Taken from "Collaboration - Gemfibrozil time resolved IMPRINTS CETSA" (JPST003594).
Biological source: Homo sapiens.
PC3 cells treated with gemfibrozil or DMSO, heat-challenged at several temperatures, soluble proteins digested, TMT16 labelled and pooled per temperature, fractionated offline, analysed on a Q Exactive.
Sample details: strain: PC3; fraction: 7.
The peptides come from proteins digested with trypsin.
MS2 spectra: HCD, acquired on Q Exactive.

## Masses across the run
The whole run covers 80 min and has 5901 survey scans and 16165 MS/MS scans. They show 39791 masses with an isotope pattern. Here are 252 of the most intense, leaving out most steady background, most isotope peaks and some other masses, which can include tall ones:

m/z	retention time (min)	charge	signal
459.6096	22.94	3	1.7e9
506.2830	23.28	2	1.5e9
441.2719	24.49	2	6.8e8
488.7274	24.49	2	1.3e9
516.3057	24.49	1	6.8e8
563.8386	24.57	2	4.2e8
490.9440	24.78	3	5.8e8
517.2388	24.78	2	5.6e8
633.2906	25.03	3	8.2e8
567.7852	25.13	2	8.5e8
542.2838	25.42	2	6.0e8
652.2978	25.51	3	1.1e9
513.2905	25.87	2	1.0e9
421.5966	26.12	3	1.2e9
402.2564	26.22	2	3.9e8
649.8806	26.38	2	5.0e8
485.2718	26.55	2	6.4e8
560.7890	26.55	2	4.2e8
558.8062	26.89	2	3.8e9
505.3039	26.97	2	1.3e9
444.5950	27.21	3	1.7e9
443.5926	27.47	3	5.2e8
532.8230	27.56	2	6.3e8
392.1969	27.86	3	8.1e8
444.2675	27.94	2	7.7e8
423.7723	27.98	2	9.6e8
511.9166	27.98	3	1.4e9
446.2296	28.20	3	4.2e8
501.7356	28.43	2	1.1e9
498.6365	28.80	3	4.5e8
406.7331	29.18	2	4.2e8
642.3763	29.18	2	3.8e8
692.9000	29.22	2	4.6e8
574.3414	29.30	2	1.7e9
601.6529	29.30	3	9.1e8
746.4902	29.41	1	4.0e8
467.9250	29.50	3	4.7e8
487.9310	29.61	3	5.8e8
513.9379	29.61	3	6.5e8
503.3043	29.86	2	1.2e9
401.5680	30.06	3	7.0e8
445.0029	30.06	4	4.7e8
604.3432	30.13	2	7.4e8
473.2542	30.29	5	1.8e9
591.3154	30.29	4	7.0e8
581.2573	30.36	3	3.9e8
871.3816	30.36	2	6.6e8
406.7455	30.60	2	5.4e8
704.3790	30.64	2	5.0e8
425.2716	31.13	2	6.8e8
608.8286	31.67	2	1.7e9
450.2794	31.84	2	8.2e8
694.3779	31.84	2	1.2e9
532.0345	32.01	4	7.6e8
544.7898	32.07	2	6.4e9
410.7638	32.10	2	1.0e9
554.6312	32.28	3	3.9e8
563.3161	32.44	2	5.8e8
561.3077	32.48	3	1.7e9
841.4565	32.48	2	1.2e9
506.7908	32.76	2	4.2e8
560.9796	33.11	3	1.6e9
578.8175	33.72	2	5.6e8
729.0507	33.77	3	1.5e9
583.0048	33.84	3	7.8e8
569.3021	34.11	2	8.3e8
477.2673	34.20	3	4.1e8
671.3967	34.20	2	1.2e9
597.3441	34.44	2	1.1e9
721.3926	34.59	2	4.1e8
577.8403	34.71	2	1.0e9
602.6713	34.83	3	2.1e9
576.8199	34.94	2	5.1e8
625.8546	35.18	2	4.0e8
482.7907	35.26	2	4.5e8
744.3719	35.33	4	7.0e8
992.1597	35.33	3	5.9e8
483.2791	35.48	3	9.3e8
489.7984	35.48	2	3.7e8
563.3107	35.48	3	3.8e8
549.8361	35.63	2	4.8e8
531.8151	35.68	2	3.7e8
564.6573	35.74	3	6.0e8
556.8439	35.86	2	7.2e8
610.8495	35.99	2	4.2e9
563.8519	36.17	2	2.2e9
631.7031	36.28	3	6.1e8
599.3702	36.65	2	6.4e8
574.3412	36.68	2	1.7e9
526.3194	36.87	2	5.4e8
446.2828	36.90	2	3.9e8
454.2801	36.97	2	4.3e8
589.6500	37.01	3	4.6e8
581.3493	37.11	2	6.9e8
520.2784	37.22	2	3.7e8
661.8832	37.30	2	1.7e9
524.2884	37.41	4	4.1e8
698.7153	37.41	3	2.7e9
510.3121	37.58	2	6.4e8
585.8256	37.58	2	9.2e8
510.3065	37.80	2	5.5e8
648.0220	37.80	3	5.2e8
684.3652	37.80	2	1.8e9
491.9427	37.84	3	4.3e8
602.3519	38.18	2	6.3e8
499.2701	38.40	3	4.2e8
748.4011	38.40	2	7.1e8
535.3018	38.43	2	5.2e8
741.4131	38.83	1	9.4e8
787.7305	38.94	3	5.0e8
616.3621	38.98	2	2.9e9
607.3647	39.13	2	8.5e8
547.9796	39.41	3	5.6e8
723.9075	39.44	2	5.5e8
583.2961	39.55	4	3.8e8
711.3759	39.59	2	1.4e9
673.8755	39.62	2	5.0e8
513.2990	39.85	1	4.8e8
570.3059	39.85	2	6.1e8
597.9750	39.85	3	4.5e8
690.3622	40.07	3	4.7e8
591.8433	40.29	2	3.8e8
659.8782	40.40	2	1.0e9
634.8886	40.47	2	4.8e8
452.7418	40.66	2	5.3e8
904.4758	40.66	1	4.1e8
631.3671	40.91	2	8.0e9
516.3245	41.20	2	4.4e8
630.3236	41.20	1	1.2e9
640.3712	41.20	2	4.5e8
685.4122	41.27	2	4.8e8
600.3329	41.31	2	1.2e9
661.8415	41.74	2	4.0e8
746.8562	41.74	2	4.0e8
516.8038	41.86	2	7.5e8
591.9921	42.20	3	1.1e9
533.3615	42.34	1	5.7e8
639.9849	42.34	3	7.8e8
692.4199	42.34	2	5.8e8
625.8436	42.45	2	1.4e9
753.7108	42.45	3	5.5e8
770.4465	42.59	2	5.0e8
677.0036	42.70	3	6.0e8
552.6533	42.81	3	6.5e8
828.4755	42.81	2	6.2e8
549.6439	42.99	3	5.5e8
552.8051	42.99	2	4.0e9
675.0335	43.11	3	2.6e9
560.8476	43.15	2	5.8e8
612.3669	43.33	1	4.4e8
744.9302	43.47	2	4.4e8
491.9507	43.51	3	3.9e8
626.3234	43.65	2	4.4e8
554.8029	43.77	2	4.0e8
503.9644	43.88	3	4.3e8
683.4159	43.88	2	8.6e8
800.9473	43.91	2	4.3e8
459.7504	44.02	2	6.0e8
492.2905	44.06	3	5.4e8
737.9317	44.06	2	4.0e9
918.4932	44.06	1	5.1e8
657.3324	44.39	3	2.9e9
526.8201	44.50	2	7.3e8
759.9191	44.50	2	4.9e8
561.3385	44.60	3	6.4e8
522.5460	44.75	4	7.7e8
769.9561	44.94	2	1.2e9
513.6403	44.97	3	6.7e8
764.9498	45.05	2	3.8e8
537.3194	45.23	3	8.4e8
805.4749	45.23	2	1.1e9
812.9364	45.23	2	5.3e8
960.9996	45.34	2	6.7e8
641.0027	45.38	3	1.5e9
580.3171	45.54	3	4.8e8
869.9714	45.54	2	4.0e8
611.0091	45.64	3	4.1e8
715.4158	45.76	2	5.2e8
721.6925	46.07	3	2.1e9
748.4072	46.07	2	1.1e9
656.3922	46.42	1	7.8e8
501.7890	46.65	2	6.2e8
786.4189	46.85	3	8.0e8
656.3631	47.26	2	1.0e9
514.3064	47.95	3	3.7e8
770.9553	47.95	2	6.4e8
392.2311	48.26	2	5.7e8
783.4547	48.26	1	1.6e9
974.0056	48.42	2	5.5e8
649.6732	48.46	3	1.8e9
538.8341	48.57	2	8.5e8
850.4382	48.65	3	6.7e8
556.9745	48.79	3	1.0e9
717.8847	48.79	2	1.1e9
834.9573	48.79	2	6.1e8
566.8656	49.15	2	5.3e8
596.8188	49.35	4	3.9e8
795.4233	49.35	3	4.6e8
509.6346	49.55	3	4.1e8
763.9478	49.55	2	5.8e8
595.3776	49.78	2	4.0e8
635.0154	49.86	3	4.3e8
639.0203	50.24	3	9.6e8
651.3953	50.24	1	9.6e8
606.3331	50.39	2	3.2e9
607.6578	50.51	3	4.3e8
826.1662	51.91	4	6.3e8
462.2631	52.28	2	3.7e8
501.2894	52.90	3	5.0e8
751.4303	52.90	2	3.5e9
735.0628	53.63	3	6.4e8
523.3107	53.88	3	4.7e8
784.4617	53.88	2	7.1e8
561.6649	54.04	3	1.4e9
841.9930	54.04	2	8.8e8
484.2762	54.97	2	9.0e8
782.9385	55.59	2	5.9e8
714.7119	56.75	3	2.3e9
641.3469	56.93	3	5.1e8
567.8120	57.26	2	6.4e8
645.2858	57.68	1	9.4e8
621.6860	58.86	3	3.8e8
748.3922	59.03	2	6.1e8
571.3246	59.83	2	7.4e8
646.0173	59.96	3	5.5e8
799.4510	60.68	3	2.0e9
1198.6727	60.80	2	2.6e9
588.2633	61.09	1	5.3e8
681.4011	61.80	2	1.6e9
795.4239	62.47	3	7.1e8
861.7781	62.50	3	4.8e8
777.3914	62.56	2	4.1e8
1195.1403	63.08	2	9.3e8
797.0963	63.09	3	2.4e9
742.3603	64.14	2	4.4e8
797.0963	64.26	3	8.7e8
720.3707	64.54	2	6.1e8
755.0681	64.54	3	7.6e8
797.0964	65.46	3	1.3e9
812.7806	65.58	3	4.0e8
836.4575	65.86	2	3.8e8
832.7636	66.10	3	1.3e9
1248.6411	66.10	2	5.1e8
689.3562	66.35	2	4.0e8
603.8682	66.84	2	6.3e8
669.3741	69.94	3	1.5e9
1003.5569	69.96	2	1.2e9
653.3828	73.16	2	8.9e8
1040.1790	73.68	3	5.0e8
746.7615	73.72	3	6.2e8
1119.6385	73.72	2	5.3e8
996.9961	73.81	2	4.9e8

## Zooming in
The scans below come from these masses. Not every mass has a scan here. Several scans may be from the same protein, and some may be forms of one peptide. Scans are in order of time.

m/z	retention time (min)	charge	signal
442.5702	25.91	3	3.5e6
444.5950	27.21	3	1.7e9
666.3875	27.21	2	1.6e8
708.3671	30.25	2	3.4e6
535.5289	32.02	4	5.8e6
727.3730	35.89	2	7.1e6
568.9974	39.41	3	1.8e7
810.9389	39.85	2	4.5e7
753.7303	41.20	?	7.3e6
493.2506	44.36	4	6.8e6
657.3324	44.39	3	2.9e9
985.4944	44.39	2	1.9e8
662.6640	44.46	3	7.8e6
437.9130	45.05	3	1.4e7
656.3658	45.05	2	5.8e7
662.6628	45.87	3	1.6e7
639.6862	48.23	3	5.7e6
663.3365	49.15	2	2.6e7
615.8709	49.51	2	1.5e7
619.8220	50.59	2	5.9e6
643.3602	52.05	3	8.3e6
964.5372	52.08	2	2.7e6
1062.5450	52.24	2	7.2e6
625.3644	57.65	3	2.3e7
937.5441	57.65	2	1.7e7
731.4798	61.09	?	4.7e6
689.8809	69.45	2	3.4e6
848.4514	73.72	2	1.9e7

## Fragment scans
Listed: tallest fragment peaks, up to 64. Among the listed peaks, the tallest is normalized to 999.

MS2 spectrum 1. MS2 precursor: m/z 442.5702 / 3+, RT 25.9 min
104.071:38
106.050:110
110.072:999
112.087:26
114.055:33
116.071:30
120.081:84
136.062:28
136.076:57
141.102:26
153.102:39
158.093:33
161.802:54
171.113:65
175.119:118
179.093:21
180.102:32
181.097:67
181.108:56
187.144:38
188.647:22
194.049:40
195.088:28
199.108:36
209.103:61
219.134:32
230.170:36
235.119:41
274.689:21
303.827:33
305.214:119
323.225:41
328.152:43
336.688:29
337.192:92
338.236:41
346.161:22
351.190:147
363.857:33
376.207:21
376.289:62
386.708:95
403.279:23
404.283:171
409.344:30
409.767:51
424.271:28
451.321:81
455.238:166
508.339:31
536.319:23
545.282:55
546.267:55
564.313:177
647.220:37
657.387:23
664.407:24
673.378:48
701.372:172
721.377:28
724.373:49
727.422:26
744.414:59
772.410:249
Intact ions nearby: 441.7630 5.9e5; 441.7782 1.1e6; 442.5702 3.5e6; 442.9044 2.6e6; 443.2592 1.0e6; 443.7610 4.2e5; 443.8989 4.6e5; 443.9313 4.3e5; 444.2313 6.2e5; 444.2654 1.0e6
Matched peaks: 106.050 -> y1 +S, 219.134 -> y2 +L, 404.283 -> b1 +[TMTpro]-V, 564.313 -> b2 +C[Carbamidomethyl], 701.372 -> b3 +H, 351.190 -> b3^2, 772.410 -> b4 +A, 386.708 -> b4^2, 455.238 -> b5^2 +H, 545.282 -> b7-H2O^2, 376.289 -> a1, 536.319 -> a2, 673.378 -> a3, 744.414 -> a4, 171.113 -> int PT-CO, 181.097 -> int PT-H2O, 181.108 -> int HA-CO, 199.108 -> int PT, 209.103 -> int HA, 235.119 -> int HP, 346.161 -> int HAH, 110.072 -> H immonium, 305.214 -> whole tag
Top hit: [TMTpro]-VC[Carbamidomethyl]HAHPTLS
Conf.: very high
Protein: Dihydrolipoyl dehydrogenase, mitochondrial (DLD, P09622)

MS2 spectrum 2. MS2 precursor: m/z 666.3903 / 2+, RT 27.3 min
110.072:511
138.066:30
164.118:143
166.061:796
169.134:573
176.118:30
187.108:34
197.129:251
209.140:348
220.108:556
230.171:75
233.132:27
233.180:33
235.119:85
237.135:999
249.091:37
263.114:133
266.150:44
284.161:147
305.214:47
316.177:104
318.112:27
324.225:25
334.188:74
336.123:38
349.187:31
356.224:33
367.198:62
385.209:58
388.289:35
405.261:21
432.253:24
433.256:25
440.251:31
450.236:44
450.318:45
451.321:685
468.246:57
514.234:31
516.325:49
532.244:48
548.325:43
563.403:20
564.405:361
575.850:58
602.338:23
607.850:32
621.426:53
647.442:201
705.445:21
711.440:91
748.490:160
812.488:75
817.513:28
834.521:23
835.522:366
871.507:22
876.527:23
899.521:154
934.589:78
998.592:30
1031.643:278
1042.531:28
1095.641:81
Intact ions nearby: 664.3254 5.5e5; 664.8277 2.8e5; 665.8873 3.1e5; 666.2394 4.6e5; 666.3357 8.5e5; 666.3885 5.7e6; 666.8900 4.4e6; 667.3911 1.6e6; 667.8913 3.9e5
Matched peaks: 451.321 -> y1 +K[TMTpro], 564.405 -> y2 +I, 711.440 -> y3 +M[Oxidation], 812.488 -> y4 +T, 899.521 -> y5 +S, 998.592 -> y6 +V, 1095.641 -> y7 +P, 548.325 -> y7^2, 237.135 -> b2 +VH, 334.188 -> b3 +P, 433.256 -> b4 +V, 647.442 -> y3-CH4SO, 748.490 -> y4-CH4SO, 835.522 -> y5-CH4SO, 934.589 -> y6-CH4SO, 1031.643 -> y7-CH4SO, 516.325 -> y7-CH4SO^2, 607.850 -> y8-H2O^2, 316.177 -> b3-H2O, 209.140 -> a2, 405.261 -> a4, 169.134 -> int PV-CO, 187.108 -> int VS, 197.129 -> int PV, 235.119 -> int HP, 249.091 -> int TM[Oxidation], 266.150 -> int PVS-H2O, 284.161 -> int PVS, 318.112 -> int STM[Oxidation]-H2O, 336.123 -> int STM[Oxidation], 385.209 -> int PVST, 532.244 -> int PVSTM[Oxidation], 110.072 -> H immonium, 305.214 -> whole tag
Top hit: VHPVSTM[Oxidation]IK[TMTpro]
Conf.: very high
Protein: L-lactate dehydrogenase A chain (LDHA, P00338)

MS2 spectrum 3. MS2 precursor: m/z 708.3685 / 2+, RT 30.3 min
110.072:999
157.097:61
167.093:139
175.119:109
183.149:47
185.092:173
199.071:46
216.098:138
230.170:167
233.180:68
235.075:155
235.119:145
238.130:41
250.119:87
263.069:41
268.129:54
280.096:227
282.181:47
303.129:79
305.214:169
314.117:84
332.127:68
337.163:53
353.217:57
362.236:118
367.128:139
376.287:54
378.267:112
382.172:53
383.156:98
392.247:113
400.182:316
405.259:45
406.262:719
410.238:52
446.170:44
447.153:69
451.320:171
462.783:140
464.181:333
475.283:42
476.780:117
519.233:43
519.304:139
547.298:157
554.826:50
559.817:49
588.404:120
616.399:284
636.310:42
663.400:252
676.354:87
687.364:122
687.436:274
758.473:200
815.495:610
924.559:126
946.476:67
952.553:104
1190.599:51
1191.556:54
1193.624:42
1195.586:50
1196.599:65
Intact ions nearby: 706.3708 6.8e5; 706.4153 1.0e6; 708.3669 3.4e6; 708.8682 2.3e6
Matched peaks: 280.096 -> y2 +M[Oxidation]N, 367.128 -> y3 +S, 464.181 -> y4 +P, 406.262 -> b1 +[TMTpro]-T, 616.399 -> b3 +PI, 687.436 -> b4 +A, 758.473 -> b5 +A, 815.495 -> b6 +G, 952.553 -> b7 +H, 476.780 -> b7^2, 216.098 -> y2-CH4SO, 263.069 -> y2-NH3, 303.129 -> y3-CH4SO, 400.182 -> y4-CH4SO, 446.170 -> y4-H2O, 447.153 -> y4-NH3, 946.476 -> y10-CH4SO, 559.817 -> b9-H2O^2, 378.267 -> a1, 588.404 -> a3, 924.559 -> a7, 157.097 -> int PS-CO, 185.092 -> int PS, 235.075 -> int SM[Oxidation], 235.119 -> int HP, 282.181 -> int PIA, 314.117 -> int PSM[Oxidation]-H2O, 332.127 -> int PSM[Oxidation], 337.163 -> int AAGH, 353.217 -> int PIAA, 410.238 -> int PIAAG, 547.298 -> int PIAAGH, 110.072 -> H immonium, 305.214 -> whole tag
Top hit: [TMTpro]-TPIAAGHPSM[Oxidation]N
Conf.: very high
Protein: Isocitrate dehydrogenase [NAD] subunit alpha, mitochondrial (IDH3A, P50213)

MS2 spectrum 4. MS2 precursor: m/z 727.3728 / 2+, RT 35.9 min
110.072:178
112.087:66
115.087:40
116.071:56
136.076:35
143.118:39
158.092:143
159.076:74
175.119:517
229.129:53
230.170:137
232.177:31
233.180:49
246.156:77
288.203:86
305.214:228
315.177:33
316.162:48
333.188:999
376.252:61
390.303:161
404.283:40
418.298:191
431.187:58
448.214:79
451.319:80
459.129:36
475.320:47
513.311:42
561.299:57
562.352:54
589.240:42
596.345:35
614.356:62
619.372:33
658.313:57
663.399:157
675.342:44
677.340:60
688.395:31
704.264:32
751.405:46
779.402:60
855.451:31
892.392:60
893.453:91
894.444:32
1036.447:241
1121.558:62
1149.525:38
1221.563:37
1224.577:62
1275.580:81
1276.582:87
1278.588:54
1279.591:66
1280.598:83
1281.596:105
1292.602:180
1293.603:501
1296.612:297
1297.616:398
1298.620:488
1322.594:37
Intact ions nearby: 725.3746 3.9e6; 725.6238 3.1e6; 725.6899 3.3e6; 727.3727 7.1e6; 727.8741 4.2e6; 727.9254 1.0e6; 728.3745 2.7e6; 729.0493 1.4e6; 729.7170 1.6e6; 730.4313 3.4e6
Matched peaks: 175.119 -> y1 +R, 246.156 -> y2 +A, 333.188 -> y3 +S, 448.214 -> y4 +D, 561.299 -> y5 +L, 675.342 -> y6 +N, 892.392 -> y8 +GC[Carbamidomethyl], 1036.447 -> y10 +GS, 418.298 -> b1 +[TMTpro]-I, 475.320 -> b2 +G, 562.352 -> b3 +S, 619.372 -> b4 +G, 779.402 -> b5 +C[Carbamidomethyl], 893.453 -> b6 +N, 1121.558 -> b8 +LD, 158.092 -> y1-NH3, 229.129 -> y2-NH3, 315.177 -> y3-H2O, 316.162 -> y3-NH3, 431.187 -> y4-NH3, 658.313 -> y6-NH3, 390.303 -> a1, 751.405 -> a5, 159.076 -> int SA, 112.087 -> R-NH3 immonium, 305.214 -> whole tag
Top hit: [TMTpro]-IGSGC[Carbamidomethyl]NLDSAR
Conf.: very high
Protein: L-lactate dehydrogenase A chain (LDHA, P00338) (or a close relative)

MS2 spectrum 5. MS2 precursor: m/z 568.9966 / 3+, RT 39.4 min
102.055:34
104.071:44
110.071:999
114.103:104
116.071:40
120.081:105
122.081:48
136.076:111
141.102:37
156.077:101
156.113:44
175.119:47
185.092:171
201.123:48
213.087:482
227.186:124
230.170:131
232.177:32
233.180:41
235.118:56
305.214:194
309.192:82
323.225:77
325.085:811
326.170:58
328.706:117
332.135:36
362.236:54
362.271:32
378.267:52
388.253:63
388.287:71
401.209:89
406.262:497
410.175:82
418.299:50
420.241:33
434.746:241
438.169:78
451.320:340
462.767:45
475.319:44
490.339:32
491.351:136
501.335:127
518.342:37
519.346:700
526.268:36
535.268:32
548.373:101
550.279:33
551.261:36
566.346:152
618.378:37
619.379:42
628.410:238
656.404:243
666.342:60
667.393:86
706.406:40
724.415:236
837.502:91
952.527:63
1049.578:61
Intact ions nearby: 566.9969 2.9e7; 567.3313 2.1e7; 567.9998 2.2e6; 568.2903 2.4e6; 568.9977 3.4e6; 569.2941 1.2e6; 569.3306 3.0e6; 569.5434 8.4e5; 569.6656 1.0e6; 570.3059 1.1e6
Matched peaks: 451.320 -> y1 +K[TMTpro], 566.346 -> y2 +D, 667.393 -> y3 +T, 724.415 -> y4 +G, 837.502 -> y5 +L, 952.527 -> y6 +D, 1049.578 -> y7 +P, 406.262 -> b1 +[TMTpro]-T, 519.346 -> b2 +L, 656.404 -> b3 +H, 328.706 -> b3^2, 434.746 -> b5^2 +PD, 706.406 -> y4-H2O, 501.335 -> b2-H2O, 378.267 -> a1, 491.351 -> a2, 628.410 -> a3, 185.092 -> int PD-CO, 213.087 -> int PD, 235.118 -> int HP, 326.170 -> int PDL, 110.071 -> H immonium, 305.214 -> whole tag
Top hit: [TMTpro]-TLHPDLGTDK[TMTpro]
Conf.: very high
Protein: L-lactate dehydrogenase A chain (LDHA, P00338)

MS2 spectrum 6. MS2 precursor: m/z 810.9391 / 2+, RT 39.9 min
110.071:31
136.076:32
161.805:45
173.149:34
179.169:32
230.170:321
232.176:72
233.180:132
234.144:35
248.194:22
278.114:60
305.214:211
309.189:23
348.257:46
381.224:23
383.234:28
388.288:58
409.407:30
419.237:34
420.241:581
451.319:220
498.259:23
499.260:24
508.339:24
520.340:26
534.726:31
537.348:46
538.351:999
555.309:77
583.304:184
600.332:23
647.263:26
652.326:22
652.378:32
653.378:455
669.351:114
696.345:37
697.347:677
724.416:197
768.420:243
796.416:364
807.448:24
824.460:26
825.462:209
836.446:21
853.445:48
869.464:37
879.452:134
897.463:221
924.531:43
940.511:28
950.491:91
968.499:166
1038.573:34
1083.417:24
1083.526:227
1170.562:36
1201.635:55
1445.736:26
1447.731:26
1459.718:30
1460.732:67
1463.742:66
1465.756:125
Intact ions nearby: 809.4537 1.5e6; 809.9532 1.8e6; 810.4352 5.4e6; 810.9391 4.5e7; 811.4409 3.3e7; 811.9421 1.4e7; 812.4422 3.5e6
Matched peaks: 451.319 -> y1 +K[TMTpro], 538.351 -> y2 +S, 653.378 -> y3 +N[Deamidated], 724.416 -> y4 +A, 825.462 -> y5 +T, 924.531 -> y6 +V, 1038.573 -> y7 +N, 1201.635 -> y8 +Y, 420.241 -> b1 +[TMTpro]-D, 583.304 -> b2 +Y, 697.347 -> b3 +N, 796.416 -> b4 +V, 897.463 -> b5 +T, 968.499 -> b6 +A, 1083.526 -> b7 +N[Deamidated], 1170.562 -> b8 +S, 520.340 -> y2-H2O, 807.448 -> y5-H2O, 879.452 -> b5-H2O, 950.491 -> b6-H2O, 555.309 -> a2, 669.351 -> a3, 768.420 -> a4, 869.464 -> a5, 940.511 -> a6, 278.114 -> int YN, 136.076 -> Y immonium, 305.214 -> whole tag
Top hit: [TMTpro]-DYNVTAN[Deamidated]SK[TMTpro]
Conf.: very high
Protein: L-lactate dehydrogenase A chain (LDHA, P00338)

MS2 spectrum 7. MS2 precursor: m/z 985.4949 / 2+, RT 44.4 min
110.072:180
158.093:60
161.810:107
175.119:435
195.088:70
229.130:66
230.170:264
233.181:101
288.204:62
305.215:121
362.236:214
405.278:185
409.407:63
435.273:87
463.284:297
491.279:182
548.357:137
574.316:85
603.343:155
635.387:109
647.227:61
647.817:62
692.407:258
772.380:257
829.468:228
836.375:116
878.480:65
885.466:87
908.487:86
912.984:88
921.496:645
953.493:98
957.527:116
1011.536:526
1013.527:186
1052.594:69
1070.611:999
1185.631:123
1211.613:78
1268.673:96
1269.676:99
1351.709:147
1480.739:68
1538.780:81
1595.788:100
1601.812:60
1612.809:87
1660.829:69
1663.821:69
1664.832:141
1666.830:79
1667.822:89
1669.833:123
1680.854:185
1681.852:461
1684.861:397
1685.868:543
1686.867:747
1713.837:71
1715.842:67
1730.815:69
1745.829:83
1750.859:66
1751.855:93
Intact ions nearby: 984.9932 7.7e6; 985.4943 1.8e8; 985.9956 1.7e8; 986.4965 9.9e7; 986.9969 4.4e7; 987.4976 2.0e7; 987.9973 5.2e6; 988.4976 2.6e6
Matched peaks: 175.119 -> y1 +R, 288.204 -> y2 +L, 435.273 -> y3 +F, 548.357 -> y4 +L, 635.387 -> y5 +S, 692.407 -> y6 +G, 829.468 -> y7 +H, 957.527 -> y8 +Q, 1070.611 -> y9 +L, 1185.631 -> y10 +D, 362.236 -> b1 +[TMTpro]-G, 491.279 -> b2 +E, 158.093 -> y1-NH3, 1052.594 -> y9-H2O, 1268.673 -> y11-CH4SO, 574.316 -> b3-CH4SO, 836.375 -> b5-CH4SO, 463.284 -> a2, 953.493 -> prec-CH4SO^2, 110.072 -> H immonium, 305.215 -> whole tag, 1269.676 -> y11-CH4SO 13C
Top hit: [TMTpro]-GEM[Oxidation]M[Oxidation]DLQHGSLFLR
Conf.: very high
Protein: L-lactate dehydrogenase A chain (LDHA, P00338)

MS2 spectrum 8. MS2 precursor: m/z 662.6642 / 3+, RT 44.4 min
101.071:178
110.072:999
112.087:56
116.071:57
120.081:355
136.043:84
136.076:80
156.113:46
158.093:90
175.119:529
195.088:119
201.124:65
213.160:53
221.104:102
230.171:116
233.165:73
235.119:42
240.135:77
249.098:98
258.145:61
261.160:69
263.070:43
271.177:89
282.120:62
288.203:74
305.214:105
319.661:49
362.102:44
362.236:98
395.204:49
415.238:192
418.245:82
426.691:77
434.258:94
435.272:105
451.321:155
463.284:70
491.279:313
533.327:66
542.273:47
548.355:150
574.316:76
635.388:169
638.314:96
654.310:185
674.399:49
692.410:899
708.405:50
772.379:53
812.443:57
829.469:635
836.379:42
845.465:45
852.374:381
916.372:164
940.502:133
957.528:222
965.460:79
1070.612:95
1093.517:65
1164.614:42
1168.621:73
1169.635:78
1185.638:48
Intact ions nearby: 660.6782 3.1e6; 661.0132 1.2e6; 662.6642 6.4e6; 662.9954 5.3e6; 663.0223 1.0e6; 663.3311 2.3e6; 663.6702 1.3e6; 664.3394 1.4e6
Relative to scan 7, this peptide measures about 16.00 Da heavier. Recurring here: scan 7's y3, y4, y5, y6, y7, y8, y9 and y10.
Matched peaks: 175.119 -> y1 +R, 288.203 -> y2 +L, 435.272 -> y3 +F, 548.355 -> y4 +L, 635.388 -> y5 +S, 692.410 -> y6 +G, 829.469 -> y7 +H, 415.238 -> y7^2, 957.528 -> y8 +Q, 1070.612 -> y9 +L, 1185.638 -> y10 +D, 362.236 -> b1 +[TMTpro]-G, 491.279 -> b2 +E, 654.310 -> b3 +M[Dioxidation], 916.372 -> b5 +M[Oxidation]D, 158.093 -> y1-NH3, 271.177 -> y2-NH3, 418.245 -> y3-NH3, 674.399 -> y6-H2O, 812.443 -> y7-NH3, 940.502 -> y8-NH3, 1168.621 -> y10-NH3, 852.374 -> b5-CH4SO, 965.460 -> b6-CH4SO, 1093.517 -> b7-CH4SO, 463.284 -> a2, 195.088 -> int HG, 201.124 -> int SL, 233.165 -> int LF-CO, 240.135 -> int GSL-H2O, 258.145 -> int GSL, 261.160 -> int LF, 263.070 -> int M[Oxidation]D, 282.120 -> int HGS, 395.204 -> int HGSL, 101.071 -> Q immonium, 110.072 -> H immonium, 112.087 -> R-NH3 immonium, 120.081 -> F immonium, 305.214 -> whole tag, 1169.635 -> y10-NH3 13C
Top hit: [TMTpro]-GEM[Dioxidation]M[Oxidation]DLQHGSLFLR
Conf.: high
Protein: L-lactate dehydrogenase A chain (LDHA, P00338)

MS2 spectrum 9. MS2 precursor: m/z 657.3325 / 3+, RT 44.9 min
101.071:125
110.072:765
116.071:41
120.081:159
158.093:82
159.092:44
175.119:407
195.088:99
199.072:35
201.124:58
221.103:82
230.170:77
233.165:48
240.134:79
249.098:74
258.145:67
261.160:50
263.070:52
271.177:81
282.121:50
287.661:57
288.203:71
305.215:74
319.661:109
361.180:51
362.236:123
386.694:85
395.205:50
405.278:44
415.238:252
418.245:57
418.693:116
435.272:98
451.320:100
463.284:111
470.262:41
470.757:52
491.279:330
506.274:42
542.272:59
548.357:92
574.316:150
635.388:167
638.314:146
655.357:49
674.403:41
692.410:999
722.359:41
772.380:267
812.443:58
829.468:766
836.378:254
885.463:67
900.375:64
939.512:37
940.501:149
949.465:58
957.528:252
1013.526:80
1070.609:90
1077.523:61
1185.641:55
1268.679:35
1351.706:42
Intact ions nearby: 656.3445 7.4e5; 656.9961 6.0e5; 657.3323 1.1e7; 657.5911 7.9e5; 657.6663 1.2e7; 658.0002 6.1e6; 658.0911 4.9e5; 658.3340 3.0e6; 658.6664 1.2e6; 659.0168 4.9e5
The same neutral mass as scan 7, in a different charge state. Recurring here: scan 7's y3, y4, y5, y6, y7, y8, y9 and y10.
Matched peaks: 175.119 -> y1 +R, 288.203 -> y2 +L, 435.272 -> y3 +F, 548.357 -> y4 +L, 635.388 -> y5 +S, 692.410 -> y6 +G, 829.468 -> y7 +H, 415.238 -> y7^2, 957.528 -> y8 +Q, 1070.609 -> y9 +L, 1185.641 -> y10 +D, 362.236 -> b1 +[TMTpro]-G, 491.279 -> b2 +E, 638.314 -> b3 +M[Oxidation], 900.375 -> b5 +M[Oxidation]D, 158.093 -> y1-NH3, 271.177 -> y2-NH3, 418.245 -> y3-NH3, 674.403 -> y6-H2O, 812.443 -> y7-NH3, 939.512 -> y8-H2O, 940.501 -> y8-NH3, 470.262 -> y8-H2O^2, 470.757 -> y8-NH3^2, 1268.679 -> y11-CH4SO, 574.316 -> b3-CH4SO, 836.378 -> b5-CH4SO, 949.465 -> b6-CH4SO, 1077.523 -> b7-CH4SO, 463.284 -> a2, 195.088 -> int HG, 201.124 -> int SL, 233.165 -> int LF-CO, 240.134 -> int GSL-H2O, 258.145 -> int GSL, 261.160 -> int LF, 263.070 -> int M[Oxidation]D, 282.121 -> int HGS, 395.205 -> int HGSL, 101.071 -> Q immonium, 110.072 -> H immonium, 120.081 -> F immonium, 305.215 -> whole tag
Top hit: [TMTpro]-GEM[Oxidation]M[Oxidation]DLQHGSLFLR
Conf.: very high
Protein: L-lactate dehydrogenase A chain (LDHA, P00338)

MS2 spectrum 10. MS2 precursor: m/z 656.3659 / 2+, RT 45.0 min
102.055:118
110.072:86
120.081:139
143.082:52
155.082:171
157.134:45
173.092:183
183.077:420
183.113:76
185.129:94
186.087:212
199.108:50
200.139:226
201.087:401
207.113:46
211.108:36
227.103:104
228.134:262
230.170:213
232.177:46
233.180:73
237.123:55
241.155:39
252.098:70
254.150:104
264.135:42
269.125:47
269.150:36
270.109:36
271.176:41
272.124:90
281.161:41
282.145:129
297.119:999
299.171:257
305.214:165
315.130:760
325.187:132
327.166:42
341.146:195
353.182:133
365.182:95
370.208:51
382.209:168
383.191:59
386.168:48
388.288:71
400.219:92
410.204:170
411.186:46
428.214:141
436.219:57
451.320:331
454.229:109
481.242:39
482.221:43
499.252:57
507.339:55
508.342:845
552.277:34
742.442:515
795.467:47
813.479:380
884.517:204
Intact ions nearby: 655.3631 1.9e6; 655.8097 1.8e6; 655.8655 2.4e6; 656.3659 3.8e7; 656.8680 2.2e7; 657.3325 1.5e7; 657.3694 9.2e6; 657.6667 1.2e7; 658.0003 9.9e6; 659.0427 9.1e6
Matched peaks: 451.320 -> y1 +K[TMTpro], 508.342 -> y2 +G, 742.442 -> y4 +SF, 813.479 -> y5 +A, 884.517 -> y6 +A, 201.087 -> b2 +EA, 315.130 -> b3 +N, 428.214 -> b4 +L, 499.252 -> b5 +A, 795.467 -> y5-H2O, 183.077 -> b2-H2O, 297.119 -> b3-H2O, 410.204 -> b4-H2O, 411.186 -> b4-NH3, 481.242 -> b5-H2O, 482.221 -> b5-NH3, 552.277 -> b6-H2O, 102.055 -> a1, 173.092 -> a2, 400.219 -> a4, 143.082 -> int AA, 157.134 -> int LA-CO, 185.129 -> int LA, 186.087 -> int AN, 200.139 -> int NL-CO, 228.134 -> int NL, 299.171 -> int ANL, 370.208 -> int ANLA, 120.081 -> F immonium, 305.214 -> whole tag
Top hit: EANLAASFGK[TMTpro]
Conf.: very high
Protein: Dihydrolipoyl dehydrogenase, mitochondrial (DLD, P09622)

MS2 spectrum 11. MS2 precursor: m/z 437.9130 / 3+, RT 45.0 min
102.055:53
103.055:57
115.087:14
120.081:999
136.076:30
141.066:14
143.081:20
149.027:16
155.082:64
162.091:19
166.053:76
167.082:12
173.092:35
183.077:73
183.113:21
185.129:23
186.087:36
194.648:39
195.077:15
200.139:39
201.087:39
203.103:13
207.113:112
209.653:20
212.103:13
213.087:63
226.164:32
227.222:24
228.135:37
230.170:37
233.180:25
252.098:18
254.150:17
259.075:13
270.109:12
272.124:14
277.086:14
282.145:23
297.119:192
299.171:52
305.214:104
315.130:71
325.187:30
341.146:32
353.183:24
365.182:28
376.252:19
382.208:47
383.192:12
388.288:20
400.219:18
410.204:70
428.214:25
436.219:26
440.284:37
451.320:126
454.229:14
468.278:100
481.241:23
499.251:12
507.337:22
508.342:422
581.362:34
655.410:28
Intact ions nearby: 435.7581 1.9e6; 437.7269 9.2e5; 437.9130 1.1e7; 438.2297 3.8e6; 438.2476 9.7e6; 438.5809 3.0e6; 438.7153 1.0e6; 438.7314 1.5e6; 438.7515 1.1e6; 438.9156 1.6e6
Same neutral mass as scan 10, in a different charge state and at about the same time. Shared peaks include that scan's b2, b3, b4, b5, y1 and y2.
Matched peaks: 451.320 -> y1 +K[TMTpro], 226.164 -> y1^2, 508.342 -> y2 +G, 655.410 -> y3 +F, 201.087 -> b2 +EA, 315.130 -> b3 +N, 428.214 -> b4 +L, 499.251 -> b5 +A, 183.077 -> b2-H2O, 297.119 -> b3-H2O, 410.204 -> b4-H2O, 481.241 -> b5-H2O, 102.055 -> a1, 173.092 -> a2, 400.219 -> a4, 115.087 -> int AA-CO, 143.081 -> int AA, 185.129 -> int LA, 186.087 -> int AN, 200.139 -> int NL-CO, 228.135 -> int NL, 299.171 -> int ANL, 120.081 -> F immonium, 305.214 -> whole tag
Top hit: EANLAASFGK[TMTpro]
Conf.: very high
Protein: Dihydrolipoyl dehydrogenase, mitochondrial (DLD, P09622)

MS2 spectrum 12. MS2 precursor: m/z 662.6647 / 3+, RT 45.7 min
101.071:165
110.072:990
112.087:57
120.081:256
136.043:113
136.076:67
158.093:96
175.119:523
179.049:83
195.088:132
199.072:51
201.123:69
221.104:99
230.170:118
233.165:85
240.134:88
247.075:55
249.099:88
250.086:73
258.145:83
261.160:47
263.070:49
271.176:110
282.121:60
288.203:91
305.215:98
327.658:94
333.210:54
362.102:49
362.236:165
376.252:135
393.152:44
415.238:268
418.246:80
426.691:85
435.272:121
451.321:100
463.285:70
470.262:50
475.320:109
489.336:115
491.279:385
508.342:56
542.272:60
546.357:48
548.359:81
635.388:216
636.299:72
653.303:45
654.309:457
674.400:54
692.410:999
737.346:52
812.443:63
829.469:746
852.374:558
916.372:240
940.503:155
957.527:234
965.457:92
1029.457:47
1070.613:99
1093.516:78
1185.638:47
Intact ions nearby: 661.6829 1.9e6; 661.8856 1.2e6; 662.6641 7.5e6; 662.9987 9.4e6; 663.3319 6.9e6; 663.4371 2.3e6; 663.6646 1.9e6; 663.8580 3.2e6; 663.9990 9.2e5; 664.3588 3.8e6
Same precursor as scan 8. Recurring here: that scan's y4, y5, y6, y7, y7^2, y8, y9 and y10.
Matched peaks: 175.119 -> y1 +R, 288.203 -> y2 +L, 435.272 -> y3 +F, 548.359 -> y4 +L, 635.388 -> y5 +S, 692.410 -> y6 +G, 829.469 -> y7 +H, 415.238 -> y7^2, 957.527 -> y8 +Q, 1070.613 -> y9 +L, 1185.638 -> y10 +D, 362.236 -> b1 +[TMTpro]-G, 491.279 -> b2 +E, 654.309 -> b3 +M[Dioxidation], 916.372 -> b5 +M[Oxidation]D, 1029.457 -> b6 +L, 158.093 -> y1-NH3, 271.176 -> y2-NH3, 418.246 -> y3-NH3, 674.400 -> y6-H2O, 812.443 -> y7-NH3, 940.503 -> y8-NH3, 470.262 -> y8-H2O^2, 636.299 -> b3-H2O, 737.346 -> b4-CH4SO, 852.374 -> b5-CH4SO, 965.457 -> b6-CH4SO, 1093.516 -> b7-CH4SO, 463.285 -> a2, 195.088 -> int HG, 201.123 -> int SL, 233.165 -> int LF-CO, 240.134 -> int GSL-H2O, 258.145 -> int GSL, 261.160 -> int LF, 263.070 -> int M[Oxidation]D, 282.121 -> int HGS, 101.071 -> Q immonium, 110.072 -> H immonium, 112.087 -> R-NH3 immonium, 120.081 -> F immonium, 305.215 -> whole tag
Top hit: [TMTpro]-GEM[Dioxidation]M[Oxidation]DLQHGSLFLR
Conf.: high
Protein: L-lactate dehydrogenase A chain (LDHA, P00338)

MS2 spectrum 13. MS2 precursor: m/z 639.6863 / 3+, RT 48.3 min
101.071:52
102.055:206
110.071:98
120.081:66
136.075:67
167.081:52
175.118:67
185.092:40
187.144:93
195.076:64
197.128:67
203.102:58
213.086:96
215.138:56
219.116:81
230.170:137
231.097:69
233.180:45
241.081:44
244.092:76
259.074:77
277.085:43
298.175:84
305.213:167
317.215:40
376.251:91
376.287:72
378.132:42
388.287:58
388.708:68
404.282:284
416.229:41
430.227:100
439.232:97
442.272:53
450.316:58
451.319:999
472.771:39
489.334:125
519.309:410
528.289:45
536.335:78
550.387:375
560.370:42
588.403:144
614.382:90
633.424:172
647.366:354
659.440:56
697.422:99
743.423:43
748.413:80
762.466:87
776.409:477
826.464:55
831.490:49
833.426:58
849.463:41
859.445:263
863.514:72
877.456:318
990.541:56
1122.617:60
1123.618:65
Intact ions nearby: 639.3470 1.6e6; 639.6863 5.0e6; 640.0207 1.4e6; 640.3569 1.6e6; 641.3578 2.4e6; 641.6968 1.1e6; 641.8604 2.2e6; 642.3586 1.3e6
Matched peaks: 451.319 -> y1 +K[TMTpro], 550.387 -> y2 +V, 697.422 -> y3 +M[Oxidation], 826.464 -> y4 +E, 404.282 -> b1 +[TMTpro]-V, 519.309 -> b2 +D, 647.366 -> b3 +Q, 776.409 -> b4 +E, 877.456 -> b5 +T, 990.541 -> b6 +L, 633.424 -> y3-CH4SO, 762.466 -> y4-CH4SO, 863.514 -> y5-CH4SO, 859.445 -> b5-H2O, 376.287 -> a1, 748.413 -> a4, 849.463 -> a5, 187.144 -> int TL-CO, 197.128 -> int TL-H2O, 203.102 -> int ET-CO, 213.086 -> int ET-H2O, 215.138 -> int TL, 231.097 -> int ET, 244.092 -> int DQ, 259.074 -> int EM[Oxidation]-H2O, 277.085 -> int EM[Oxidation], 378.132 -> int TEM[Oxidation], 101.071 -> Q immonium, 102.055 -> E immonium, 305.213 -> whole tag
Top hit: [TMTpro]-VDQETLTEM[Oxidation]VK[TMTpro]
Conf.: very high
Protein: LanC-like protein 2 (LANCL2, Q9NS86)

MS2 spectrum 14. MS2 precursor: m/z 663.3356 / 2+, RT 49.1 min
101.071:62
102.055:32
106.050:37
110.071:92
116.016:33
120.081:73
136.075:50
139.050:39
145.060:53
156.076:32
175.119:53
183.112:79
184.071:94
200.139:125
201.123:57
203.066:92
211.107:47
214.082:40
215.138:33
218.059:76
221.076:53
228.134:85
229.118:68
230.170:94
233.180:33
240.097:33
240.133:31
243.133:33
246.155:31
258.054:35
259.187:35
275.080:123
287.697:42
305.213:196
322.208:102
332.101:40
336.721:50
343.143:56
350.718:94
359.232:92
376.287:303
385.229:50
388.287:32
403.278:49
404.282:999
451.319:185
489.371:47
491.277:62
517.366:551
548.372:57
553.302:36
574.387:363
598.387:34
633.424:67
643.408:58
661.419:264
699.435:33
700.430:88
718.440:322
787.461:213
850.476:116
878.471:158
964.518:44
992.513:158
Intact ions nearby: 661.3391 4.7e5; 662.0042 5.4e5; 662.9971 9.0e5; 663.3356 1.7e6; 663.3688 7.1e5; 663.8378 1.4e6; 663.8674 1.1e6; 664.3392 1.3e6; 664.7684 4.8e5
Matched peaks: 106.050 -> y1 +S, 221.076 -> y2 +D, 404.282 -> b1 +[TMTpro]-V, 517.366 -> b2 +I, 574.387 -> b3 +G, 661.419 -> b4 +S, 718.440 -> b5 +G, 878.471 -> b6 +C[Carbamidomethyl], 992.513 -> b7 +N, 203.066 -> y2-H2O, 643.408 -> b4-H2O, 700.430 -> b5-H2O, 376.287 -> a1, 489.371 -> a2, 633.424 -> a4, 850.476 -> a6, 964.518 -> a7, 145.060 -> int GS, 200.139 -> int NL-CO, 201.123 -> int LD-CO, 218.059 -> int GC[Carbamidomethyl], 228.134 -> int NL, 229.118 -> int LD, 275.080 -> int C[Carbamidomethyl]N, 332.101 -> int GC[Carbamidomethyl]N, 305.213 -> whole tag
Top hit: [TMTpro]-VIGSGC[Carbamidomethyl]NLDS
Conf.: very high
Protein: L-lactate dehydrogenase A chain (LDHA, P00338) (or a close relative)

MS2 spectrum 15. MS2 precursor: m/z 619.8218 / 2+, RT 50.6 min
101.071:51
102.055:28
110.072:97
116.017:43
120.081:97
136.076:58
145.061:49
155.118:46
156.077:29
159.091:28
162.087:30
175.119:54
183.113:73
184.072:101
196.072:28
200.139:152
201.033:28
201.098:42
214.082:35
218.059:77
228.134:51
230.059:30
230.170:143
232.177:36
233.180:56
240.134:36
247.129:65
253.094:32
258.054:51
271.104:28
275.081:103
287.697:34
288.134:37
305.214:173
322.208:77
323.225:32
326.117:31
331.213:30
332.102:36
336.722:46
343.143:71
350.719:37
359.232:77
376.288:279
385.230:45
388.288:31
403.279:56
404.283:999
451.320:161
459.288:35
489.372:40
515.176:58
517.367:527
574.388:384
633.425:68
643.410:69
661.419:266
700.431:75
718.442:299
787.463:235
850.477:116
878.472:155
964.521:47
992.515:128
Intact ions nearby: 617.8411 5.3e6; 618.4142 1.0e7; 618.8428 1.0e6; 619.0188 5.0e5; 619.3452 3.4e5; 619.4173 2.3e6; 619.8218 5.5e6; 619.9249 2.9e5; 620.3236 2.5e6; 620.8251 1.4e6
Against scan 14, this peptide measures about 87.03 Da lighter. Recurring here: scan 14's b1, b2, b3, b4, b5, b6 and b7.
Matched peaks: 247.129 -> y2 +LD, 404.283 -> b1 +[TMTpro]-V, 517.367 -> b2 +I, 574.388 -> b3 +G, 661.419 -> b4 +S, 718.442 -> b5 +G, 878.472 -> b6 +C[Carbamidomethyl], 992.515 -> b7 +N, 643.410 -> b4-H2O, 700.431 -> b5-H2O, 376.288 -> a1, 489.372 -> a2, 633.425 -> a4, 850.477 -> a6, 964.521 -> a7, 145.061 -> int GS, 200.139 -> int NL-CO, 218.059 -> int GC[Carbamidomethyl], 228.134 -> int NL, 275.081 -> int C[Carbamidomethyl]N, 332.102 -> int GC[Carbamidomethyl]N, 305.214 -> whole tag
Top hit: [TMTpro]-VIGSGC[Carbamidomethyl]NLD
Conf.: very high
Protein: L-lactate dehydrogenase A chain (LDHA, P00338) (or a close relative)

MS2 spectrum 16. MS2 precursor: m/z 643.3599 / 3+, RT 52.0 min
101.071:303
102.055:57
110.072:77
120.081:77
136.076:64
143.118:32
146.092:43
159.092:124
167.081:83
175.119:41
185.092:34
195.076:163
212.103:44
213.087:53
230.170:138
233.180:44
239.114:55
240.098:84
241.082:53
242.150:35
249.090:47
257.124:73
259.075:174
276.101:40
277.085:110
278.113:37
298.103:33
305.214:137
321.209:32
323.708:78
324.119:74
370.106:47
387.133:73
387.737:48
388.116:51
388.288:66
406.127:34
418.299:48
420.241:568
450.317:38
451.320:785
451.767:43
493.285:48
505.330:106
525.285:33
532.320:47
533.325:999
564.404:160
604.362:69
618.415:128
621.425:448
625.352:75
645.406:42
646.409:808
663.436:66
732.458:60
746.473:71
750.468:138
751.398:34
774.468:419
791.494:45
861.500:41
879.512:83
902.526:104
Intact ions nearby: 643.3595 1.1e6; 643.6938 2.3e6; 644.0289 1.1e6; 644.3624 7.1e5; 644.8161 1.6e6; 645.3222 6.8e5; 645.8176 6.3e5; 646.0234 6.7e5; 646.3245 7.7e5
Matched peaks: 451.320 -> y1 +K[TMTpro], 564.404 -> y2 +L, 621.425 -> y3 +G, 750.468 -> y4 +E, 879.512 -> y5 +E, 420.241 -> b1 +[TMTpro]-D, 533.325 -> b2 +L, 646.409 -> b3 +L, 774.468 -> b4 +Q, 902.526 -> b5 +Q, 732.458 -> y4-H2O, 861.500 -> y5-H2O, 505.330 -> a2, 618.415 -> a3, 746.473 -> a4, 242.150 -> int LQ, 249.090 -> int M[Oxidation]E-CO, 257.124 -> int QQ, 259.075 -> int M[Oxidation]E-H2O, 276.101 -> int QM[Oxidation], 277.085 -> int M[Oxidation]E, 388.116 -> int M[Oxidation]EE-H2O, 406.127 -> int M[Oxidation]EE, 101.071 -> Q immonium, 102.055 -> E immonium, 305.214 -> whole tag
Top hit: [TMTpro]-DLLQQM[Oxidation]EEGLK[TMTpro]
Conf.: very high
Protein: LanC-like protein 2 (LANCL2, Q9NS86)

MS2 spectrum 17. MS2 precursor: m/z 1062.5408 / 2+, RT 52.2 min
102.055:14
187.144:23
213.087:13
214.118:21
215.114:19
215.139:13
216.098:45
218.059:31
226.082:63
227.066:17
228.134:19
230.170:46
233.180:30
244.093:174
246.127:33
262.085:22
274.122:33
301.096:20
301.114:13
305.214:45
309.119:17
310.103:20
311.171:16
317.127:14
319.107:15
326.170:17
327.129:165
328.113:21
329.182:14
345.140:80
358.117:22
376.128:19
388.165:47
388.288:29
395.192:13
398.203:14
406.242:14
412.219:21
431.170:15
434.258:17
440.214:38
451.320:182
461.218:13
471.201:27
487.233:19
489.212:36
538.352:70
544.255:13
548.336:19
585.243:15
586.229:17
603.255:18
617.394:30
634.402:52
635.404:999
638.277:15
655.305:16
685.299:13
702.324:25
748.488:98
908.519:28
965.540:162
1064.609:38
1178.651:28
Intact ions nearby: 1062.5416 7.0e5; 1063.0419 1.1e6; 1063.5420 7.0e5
Matched peaks: 451.320 -> y1 +K[TMTpro], 538.352 -> y2 +S, 635.404 -> y3 +P, 748.488 -> y4 +I, 908.519 -> y5 +C[Carbamidomethyl], 965.540 -> y6 +G, 1064.609 -> y7 +V, 1178.651 -> y8 +N, 244.093 -> b2 +NE, 345.140 -> b3 +T, 617.394 -> y3-H2O, 226.082 -> b2-H2O, 227.066 -> b2-NH3, 327.129 -> b3-H2O, 328.113 -> b3-NH3, 440.214 -> b4-H2O, 655.305 -> b7-H2O, 216.098 -> a2, 187.144 -> int TL-CO, 214.118 -> int NV, 215.139 -> int TL, 218.059 -> int GC[Carbamidomethyl], 228.134 -> int LN, 246.127 -> int C[Carbamidomethyl]L-CO, 262.085 -> int TC[Carbamidomethyl], 274.122 -> int C[Carbamidomethyl]L, 301.096 -> int GTC[Carbamidomethyl]-H2O, 317.127 -> int VGC[Carbamidomethyl], 319.107 -> int GTC[Carbamidomethyl], 329.182 -> int TLGG, 376.128 -> int GGTC[Carbamidomethyl], 388.165 -> int C[Carbamidomethyl]LN, 431.170 -> int NVGC[Carbamidomethyl], 487.233 -> int C[Carbamidomethyl]LNV, 489.212 -> int TC[Carbamidomethyl]LN, 102.055 -> E immonium, 305.214 -> whole tag
Top hit: NETLGGTC[Carbamidomethyl]LNVGC[Carbamidomethyl]IPSK[TMTpro]
Conf.: very high
Protein: Dihydrolipoyl dehydrogenase, mitochondrial (DLD, P09622)

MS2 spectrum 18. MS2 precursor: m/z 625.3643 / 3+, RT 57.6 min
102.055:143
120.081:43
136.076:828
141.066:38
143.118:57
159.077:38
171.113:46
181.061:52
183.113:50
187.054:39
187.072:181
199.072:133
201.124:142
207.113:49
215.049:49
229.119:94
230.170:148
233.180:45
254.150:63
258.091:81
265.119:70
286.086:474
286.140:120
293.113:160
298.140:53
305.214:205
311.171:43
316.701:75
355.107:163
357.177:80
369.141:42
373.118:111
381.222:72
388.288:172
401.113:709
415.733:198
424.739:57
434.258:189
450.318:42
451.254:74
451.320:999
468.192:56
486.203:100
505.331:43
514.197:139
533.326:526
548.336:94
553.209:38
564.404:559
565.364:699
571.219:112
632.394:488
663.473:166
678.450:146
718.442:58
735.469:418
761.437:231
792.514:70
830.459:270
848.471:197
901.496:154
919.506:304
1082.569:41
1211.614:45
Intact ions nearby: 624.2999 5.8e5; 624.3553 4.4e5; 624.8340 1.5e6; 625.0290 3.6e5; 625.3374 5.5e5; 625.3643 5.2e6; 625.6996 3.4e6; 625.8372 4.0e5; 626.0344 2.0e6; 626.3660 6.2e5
Matched peaks: 451.320 -> y1 +K[TMTpro], 564.404 -> y2 +I, 663.473 -> y3 +V, 792.514 -> y4 +E, 434.258 -> b1 +[TMTpro]-Q[Deamidated], 533.326 -> b2 +V, 632.394 -> b3 +V, 761.437 -> b4 +E, 848.471 -> b5 +S, 919.506 -> b6 +A, 1082.569 -> b7 +Y, 1211.614 -> b8 +E, 830.459 -> b5-H2O, 901.496 -> b6-H2O, 505.331 -> a2, 141.066 -> int SA-H2O, 159.077 -> int SA, 201.124 -> int VE-CO, 229.119 -> int VE, 265.119 -> int YE-CO, 293.113 -> int YE, 102.055 -> E immonium, 136.076 -> Y immonium, 305.214 -> whole tag
Top hit: [TMTpro]-Q[Deamidated]VVESAYEVIK[TMTpro]
Conf.: very high
Protein: L-lactate dehydrogenase A chain (LDHA, P00338)

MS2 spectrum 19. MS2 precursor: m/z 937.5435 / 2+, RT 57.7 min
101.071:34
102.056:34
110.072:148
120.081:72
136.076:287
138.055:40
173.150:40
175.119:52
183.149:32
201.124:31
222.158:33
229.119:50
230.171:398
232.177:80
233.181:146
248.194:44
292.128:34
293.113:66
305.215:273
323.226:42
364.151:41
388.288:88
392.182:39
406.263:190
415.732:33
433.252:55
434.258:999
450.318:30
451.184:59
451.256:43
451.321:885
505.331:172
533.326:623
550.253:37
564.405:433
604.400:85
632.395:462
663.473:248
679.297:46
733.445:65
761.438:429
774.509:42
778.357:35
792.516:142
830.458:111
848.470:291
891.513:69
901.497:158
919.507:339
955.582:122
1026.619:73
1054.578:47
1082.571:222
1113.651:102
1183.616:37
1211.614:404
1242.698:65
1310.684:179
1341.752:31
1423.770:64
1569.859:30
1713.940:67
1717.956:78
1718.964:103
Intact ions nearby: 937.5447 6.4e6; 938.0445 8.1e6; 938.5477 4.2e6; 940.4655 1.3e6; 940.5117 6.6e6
The same neutral mass as scan 18, in a different charge state and at about the same time. Recurring here: that scan's b5, b6, b7, b8, y1, y2, y3 and y4.
Matched peaks: 451.321 -> y1 +K[TMTpro], 564.405 -> y2 +I, 663.473 -> y3 +V, 792.516 -> y4 +E, 955.582 -> y5 +Y, 1026.619 -> y6 +A, 1113.651 -> y7 +S, 1242.698 -> y8 +E, 1341.752 -> y9 +V, 434.258 -> b1 +[TMTpro]-Q[Deamidated], 533.326 -> b2 +V, 632.395 -> b3 +V, 761.438 -> b4 +E, 848.470 -> b5 +S, 919.507 -> b6 +A, 1082.571 -> b7 +Y, 1211.614 -> b8 +E, 1310.684 -> b9 +V, 1423.770 -> b10 +I, 774.509 -> y4-H2O, 830.458 -> b5-H2O, 901.497 -> b6-H2O, 406.263 -> a1, 505.331 -> a2, 604.400 -> a3, 733.445 -> a4, 891.513 -> a6, 1054.578 -> a7, 1183.616 -> a8, 201.124 -> int VE-CO, 229.119 -> int VE, 293.113 -> int YE, 364.151 -> int AYE, 392.182 -> int YEV, 451.184 -> int ESAY, 102.056 -> E immonium, 136.076 -> Y immonium, 305.215 -> whole tag
Top hit: [TMTpro]-Q[Deamidated]VVESAYEVIK[TMTpro]
Conf.: very high
Protein: L-lactate dehydrogenase A chain (LDHA, P00338)

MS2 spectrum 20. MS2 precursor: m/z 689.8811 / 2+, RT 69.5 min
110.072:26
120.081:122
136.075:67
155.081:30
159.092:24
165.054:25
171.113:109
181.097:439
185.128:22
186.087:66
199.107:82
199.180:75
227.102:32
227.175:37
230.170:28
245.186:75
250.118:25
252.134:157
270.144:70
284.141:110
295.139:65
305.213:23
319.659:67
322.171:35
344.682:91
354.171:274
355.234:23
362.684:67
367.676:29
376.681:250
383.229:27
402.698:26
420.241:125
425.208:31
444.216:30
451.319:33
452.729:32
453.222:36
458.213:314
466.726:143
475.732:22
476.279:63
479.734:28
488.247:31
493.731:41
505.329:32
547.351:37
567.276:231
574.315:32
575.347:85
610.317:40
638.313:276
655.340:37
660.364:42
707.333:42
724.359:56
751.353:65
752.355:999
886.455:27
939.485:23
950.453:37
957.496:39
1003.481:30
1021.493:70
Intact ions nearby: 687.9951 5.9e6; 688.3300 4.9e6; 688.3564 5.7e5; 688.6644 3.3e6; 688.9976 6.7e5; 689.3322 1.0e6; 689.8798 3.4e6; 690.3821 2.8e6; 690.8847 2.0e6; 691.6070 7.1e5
Matched peaks: 245.186 -> y2 +LL, 420.241 -> b1 +[TMTpro]-D, 567.276 -> b2 +M[Oxidation], 638.313 -> b3 +A, 752.355 -> b4 +N, 950.453 -> b6 +PT, 1021.493 -> b7 +A, 227.175 -> y2-H2O, 574.315 -> b3-CH4SO, 886.455 -> b6-CH4SO, 957.496 -> b7-CH4SO, 1003.481 -> b7-H2O, 610.317 -> a3, 724.359 -> a4, 252.134 -> int PTA-H2O, 270.144 -> int PTA, 383.229 -> int PTAL, 305.213 -> whole tag
Top hit: [TMTpro]-DM[Oxidation]ANPTALLL
Conf.: very high
Protein: Isocitrate dehydrogenase [NAD] subunit alpha, mitochondrial (IDH3A, P50213)

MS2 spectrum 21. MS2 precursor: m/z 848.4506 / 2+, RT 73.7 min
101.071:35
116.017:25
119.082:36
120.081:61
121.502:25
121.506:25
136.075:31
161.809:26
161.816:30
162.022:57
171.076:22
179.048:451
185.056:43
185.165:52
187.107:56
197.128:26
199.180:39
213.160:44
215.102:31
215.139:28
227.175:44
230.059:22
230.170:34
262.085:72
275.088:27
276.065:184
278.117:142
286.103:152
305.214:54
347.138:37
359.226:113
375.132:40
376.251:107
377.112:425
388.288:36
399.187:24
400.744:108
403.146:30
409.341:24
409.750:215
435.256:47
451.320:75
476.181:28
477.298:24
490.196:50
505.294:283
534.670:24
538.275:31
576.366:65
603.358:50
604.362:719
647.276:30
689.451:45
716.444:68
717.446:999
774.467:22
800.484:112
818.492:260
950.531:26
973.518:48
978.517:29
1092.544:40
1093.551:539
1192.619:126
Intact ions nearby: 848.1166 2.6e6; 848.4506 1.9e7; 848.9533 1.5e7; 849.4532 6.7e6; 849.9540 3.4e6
Matched peaks: 179.048 -> y1 +C[Carbamidomethyl], 278.117 -> y2 +V, 603.358 -> y5 +VLL, 1092.544 -> y9, 376.251 -> b1 +[TMTpro]-A, 505.294 -> b2 +E, 604.362 -> b3 +V, 717.446 -> b4 +I, 818.492 -> b5 +T, 978.517 -> b6 +C[Carbamidomethyl], 1093.551 -> b7 +D, 1192.619 -> b8 +V, 800.484 -> b5-H2O, 477.298 -> a2, 576.366 -> a3, 689.451 -> a4, 950.531 -> a6, 185.165 -> int VI-CO, 187.107 -> int DV-CO, 197.128 -> int IT-H2O, 199.180 -> int LL-CO, 213.160 -> int VI, 215.102 -> int DV, 215.139 -> int IT, 227.175 -> int LL, 262.085 -> int TC[Carbamidomethyl], 276.065 -> int C[Carbamidomethyl]D, 375.132 -> int C[Carbamidomethyl]DV, 377.112 -> int TC[Carbamidomethyl]D, 476.181 -> int TC[Carbamidomethyl]DV, 490.196 -> int ITC[Carbamidomethyl]D, 305.214 -> whole tag
Top hit: [TMTpro]-AEVITC[Carbamidomethyl]DVLLVC[Carbamidomethyl]
Conf.: very high
Protein: Dihydrolipoyl dehydrogenase, mitochondrial (DLD, P09622)

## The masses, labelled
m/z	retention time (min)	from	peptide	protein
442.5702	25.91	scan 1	[TMTpro]-VC[Carbamidomethyl]HAHPTLS	DLD
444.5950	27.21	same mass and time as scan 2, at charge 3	VHPVSTM[Oxidation]IK[TMTpro]	LDHA
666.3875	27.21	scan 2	VHPVSTM[Oxidation]IK[TMTpro]	LDHA
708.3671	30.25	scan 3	[TMTpro]-TPIAAGHPSM[Oxidation]N	IDH3A
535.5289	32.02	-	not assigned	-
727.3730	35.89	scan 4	[TMTpro]-IGSGC[Carbamidomethyl]NLDSAR	LDHA (or a close relative)
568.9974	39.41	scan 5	[TMTpro]-TLHPDLGTDK[TMTpro]	LDHA
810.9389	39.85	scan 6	[TMTpro]-DYNVTAN[Deamidated]SK[TMTpro]	LDHA
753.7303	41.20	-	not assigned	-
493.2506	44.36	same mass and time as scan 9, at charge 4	[TMTpro]-GEM[Oxidation]M[Oxidation]DLQHGSLFLR	LDHA
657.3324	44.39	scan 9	[TMTpro]-GEM[Oxidation]M[Oxidation]DLQHGSLFLR	LDHA
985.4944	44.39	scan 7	[TMTpro]-GEM[Oxidation]M[Oxidation]DLQHGSLFLR	LDHA
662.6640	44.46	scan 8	[TMTpro]-GEM[Dioxidation]M[Oxidation]DLQHGSLFLR	LDHA
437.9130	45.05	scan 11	EANLAASFGK[TMTpro]	DLD
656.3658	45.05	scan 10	EANLAASFGK[TMTpro]	DLD
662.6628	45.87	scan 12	[TMTpro]-GEM[Dioxidation]M[Oxidation]DLQHGSLFLR	LDHA
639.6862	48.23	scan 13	[TMTpro]-VDQETLTEM[Oxidation]VK[TMTpro]	LANCL2
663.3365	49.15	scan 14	[TMTpro]-VIGSGC[Carbamidomethyl]NLDS	LDHA (or a close relative)
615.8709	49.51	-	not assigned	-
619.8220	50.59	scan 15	[TMTpro]-VIGSGC[Carbamidomethyl]NLD	LDHA (or a close relative)
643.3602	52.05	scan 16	[TMTpro]-DLLQQM[Oxidation]EEGLK[TMTpro]	LANCL2
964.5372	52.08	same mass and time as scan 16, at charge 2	[TMTpro]-DLLQQM[Oxidation]EEGLK[TMTpro]	LANCL2
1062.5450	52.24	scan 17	NETLGGTC[Carbamidomethyl]LNVGC[Carbamidomethyl]IPSK[TMTpro]	DLD
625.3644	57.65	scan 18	[TMTpro]-Q[Deamidated]VVESAYEVIK[TMTpro]	LDHA
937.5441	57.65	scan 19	[TMTpro]-Q[Deamidated]VVESAYEVIK[TMTpro]	LDHA
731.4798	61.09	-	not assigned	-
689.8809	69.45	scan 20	[TMTpro]-DM[Oxidation]ANPTALLL	IDH3A
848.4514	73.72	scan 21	[TMTpro]-AEVITC[Carbamidomethyl]DVLLVC[Carbamidomethyl]	DLD

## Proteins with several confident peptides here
- Scans 1, 10, 11, 17 and 21: 4 peptides of Dihydrolipoyl dehydrogenase, mitochondrial (DLD, P09622). These scans cover residues 73-89, 301-312, 483-491 and 496-505 of its 509 residues.
- Scans 2, 4, 5, 6, 7, 8, 9, 12, 14, 15, 18 and 19: 8 peptides of L-lactate dehydrogenase A chain (LDHA, P00338). These scans cover residues 60-73, 82-90, 158-169, 213-222, 233-243 and 270-278 of its 332 residues. 3 of the peptides could also come from a close relative.
- Scans 3 and 20: 2 peptides of Isocitrate dehydrogenase [NAD] subunit alpha, mitochondrial (IDH3A, P50213). These scans cover residues 101-111 and 300-309 of its 366 residues.
- Scans 13 and 16: 2 peptides of LanC-like protein 2 (LANCL2, Q9NS86). These scans cover residues 83-93 and 280-290 of its 450 residues.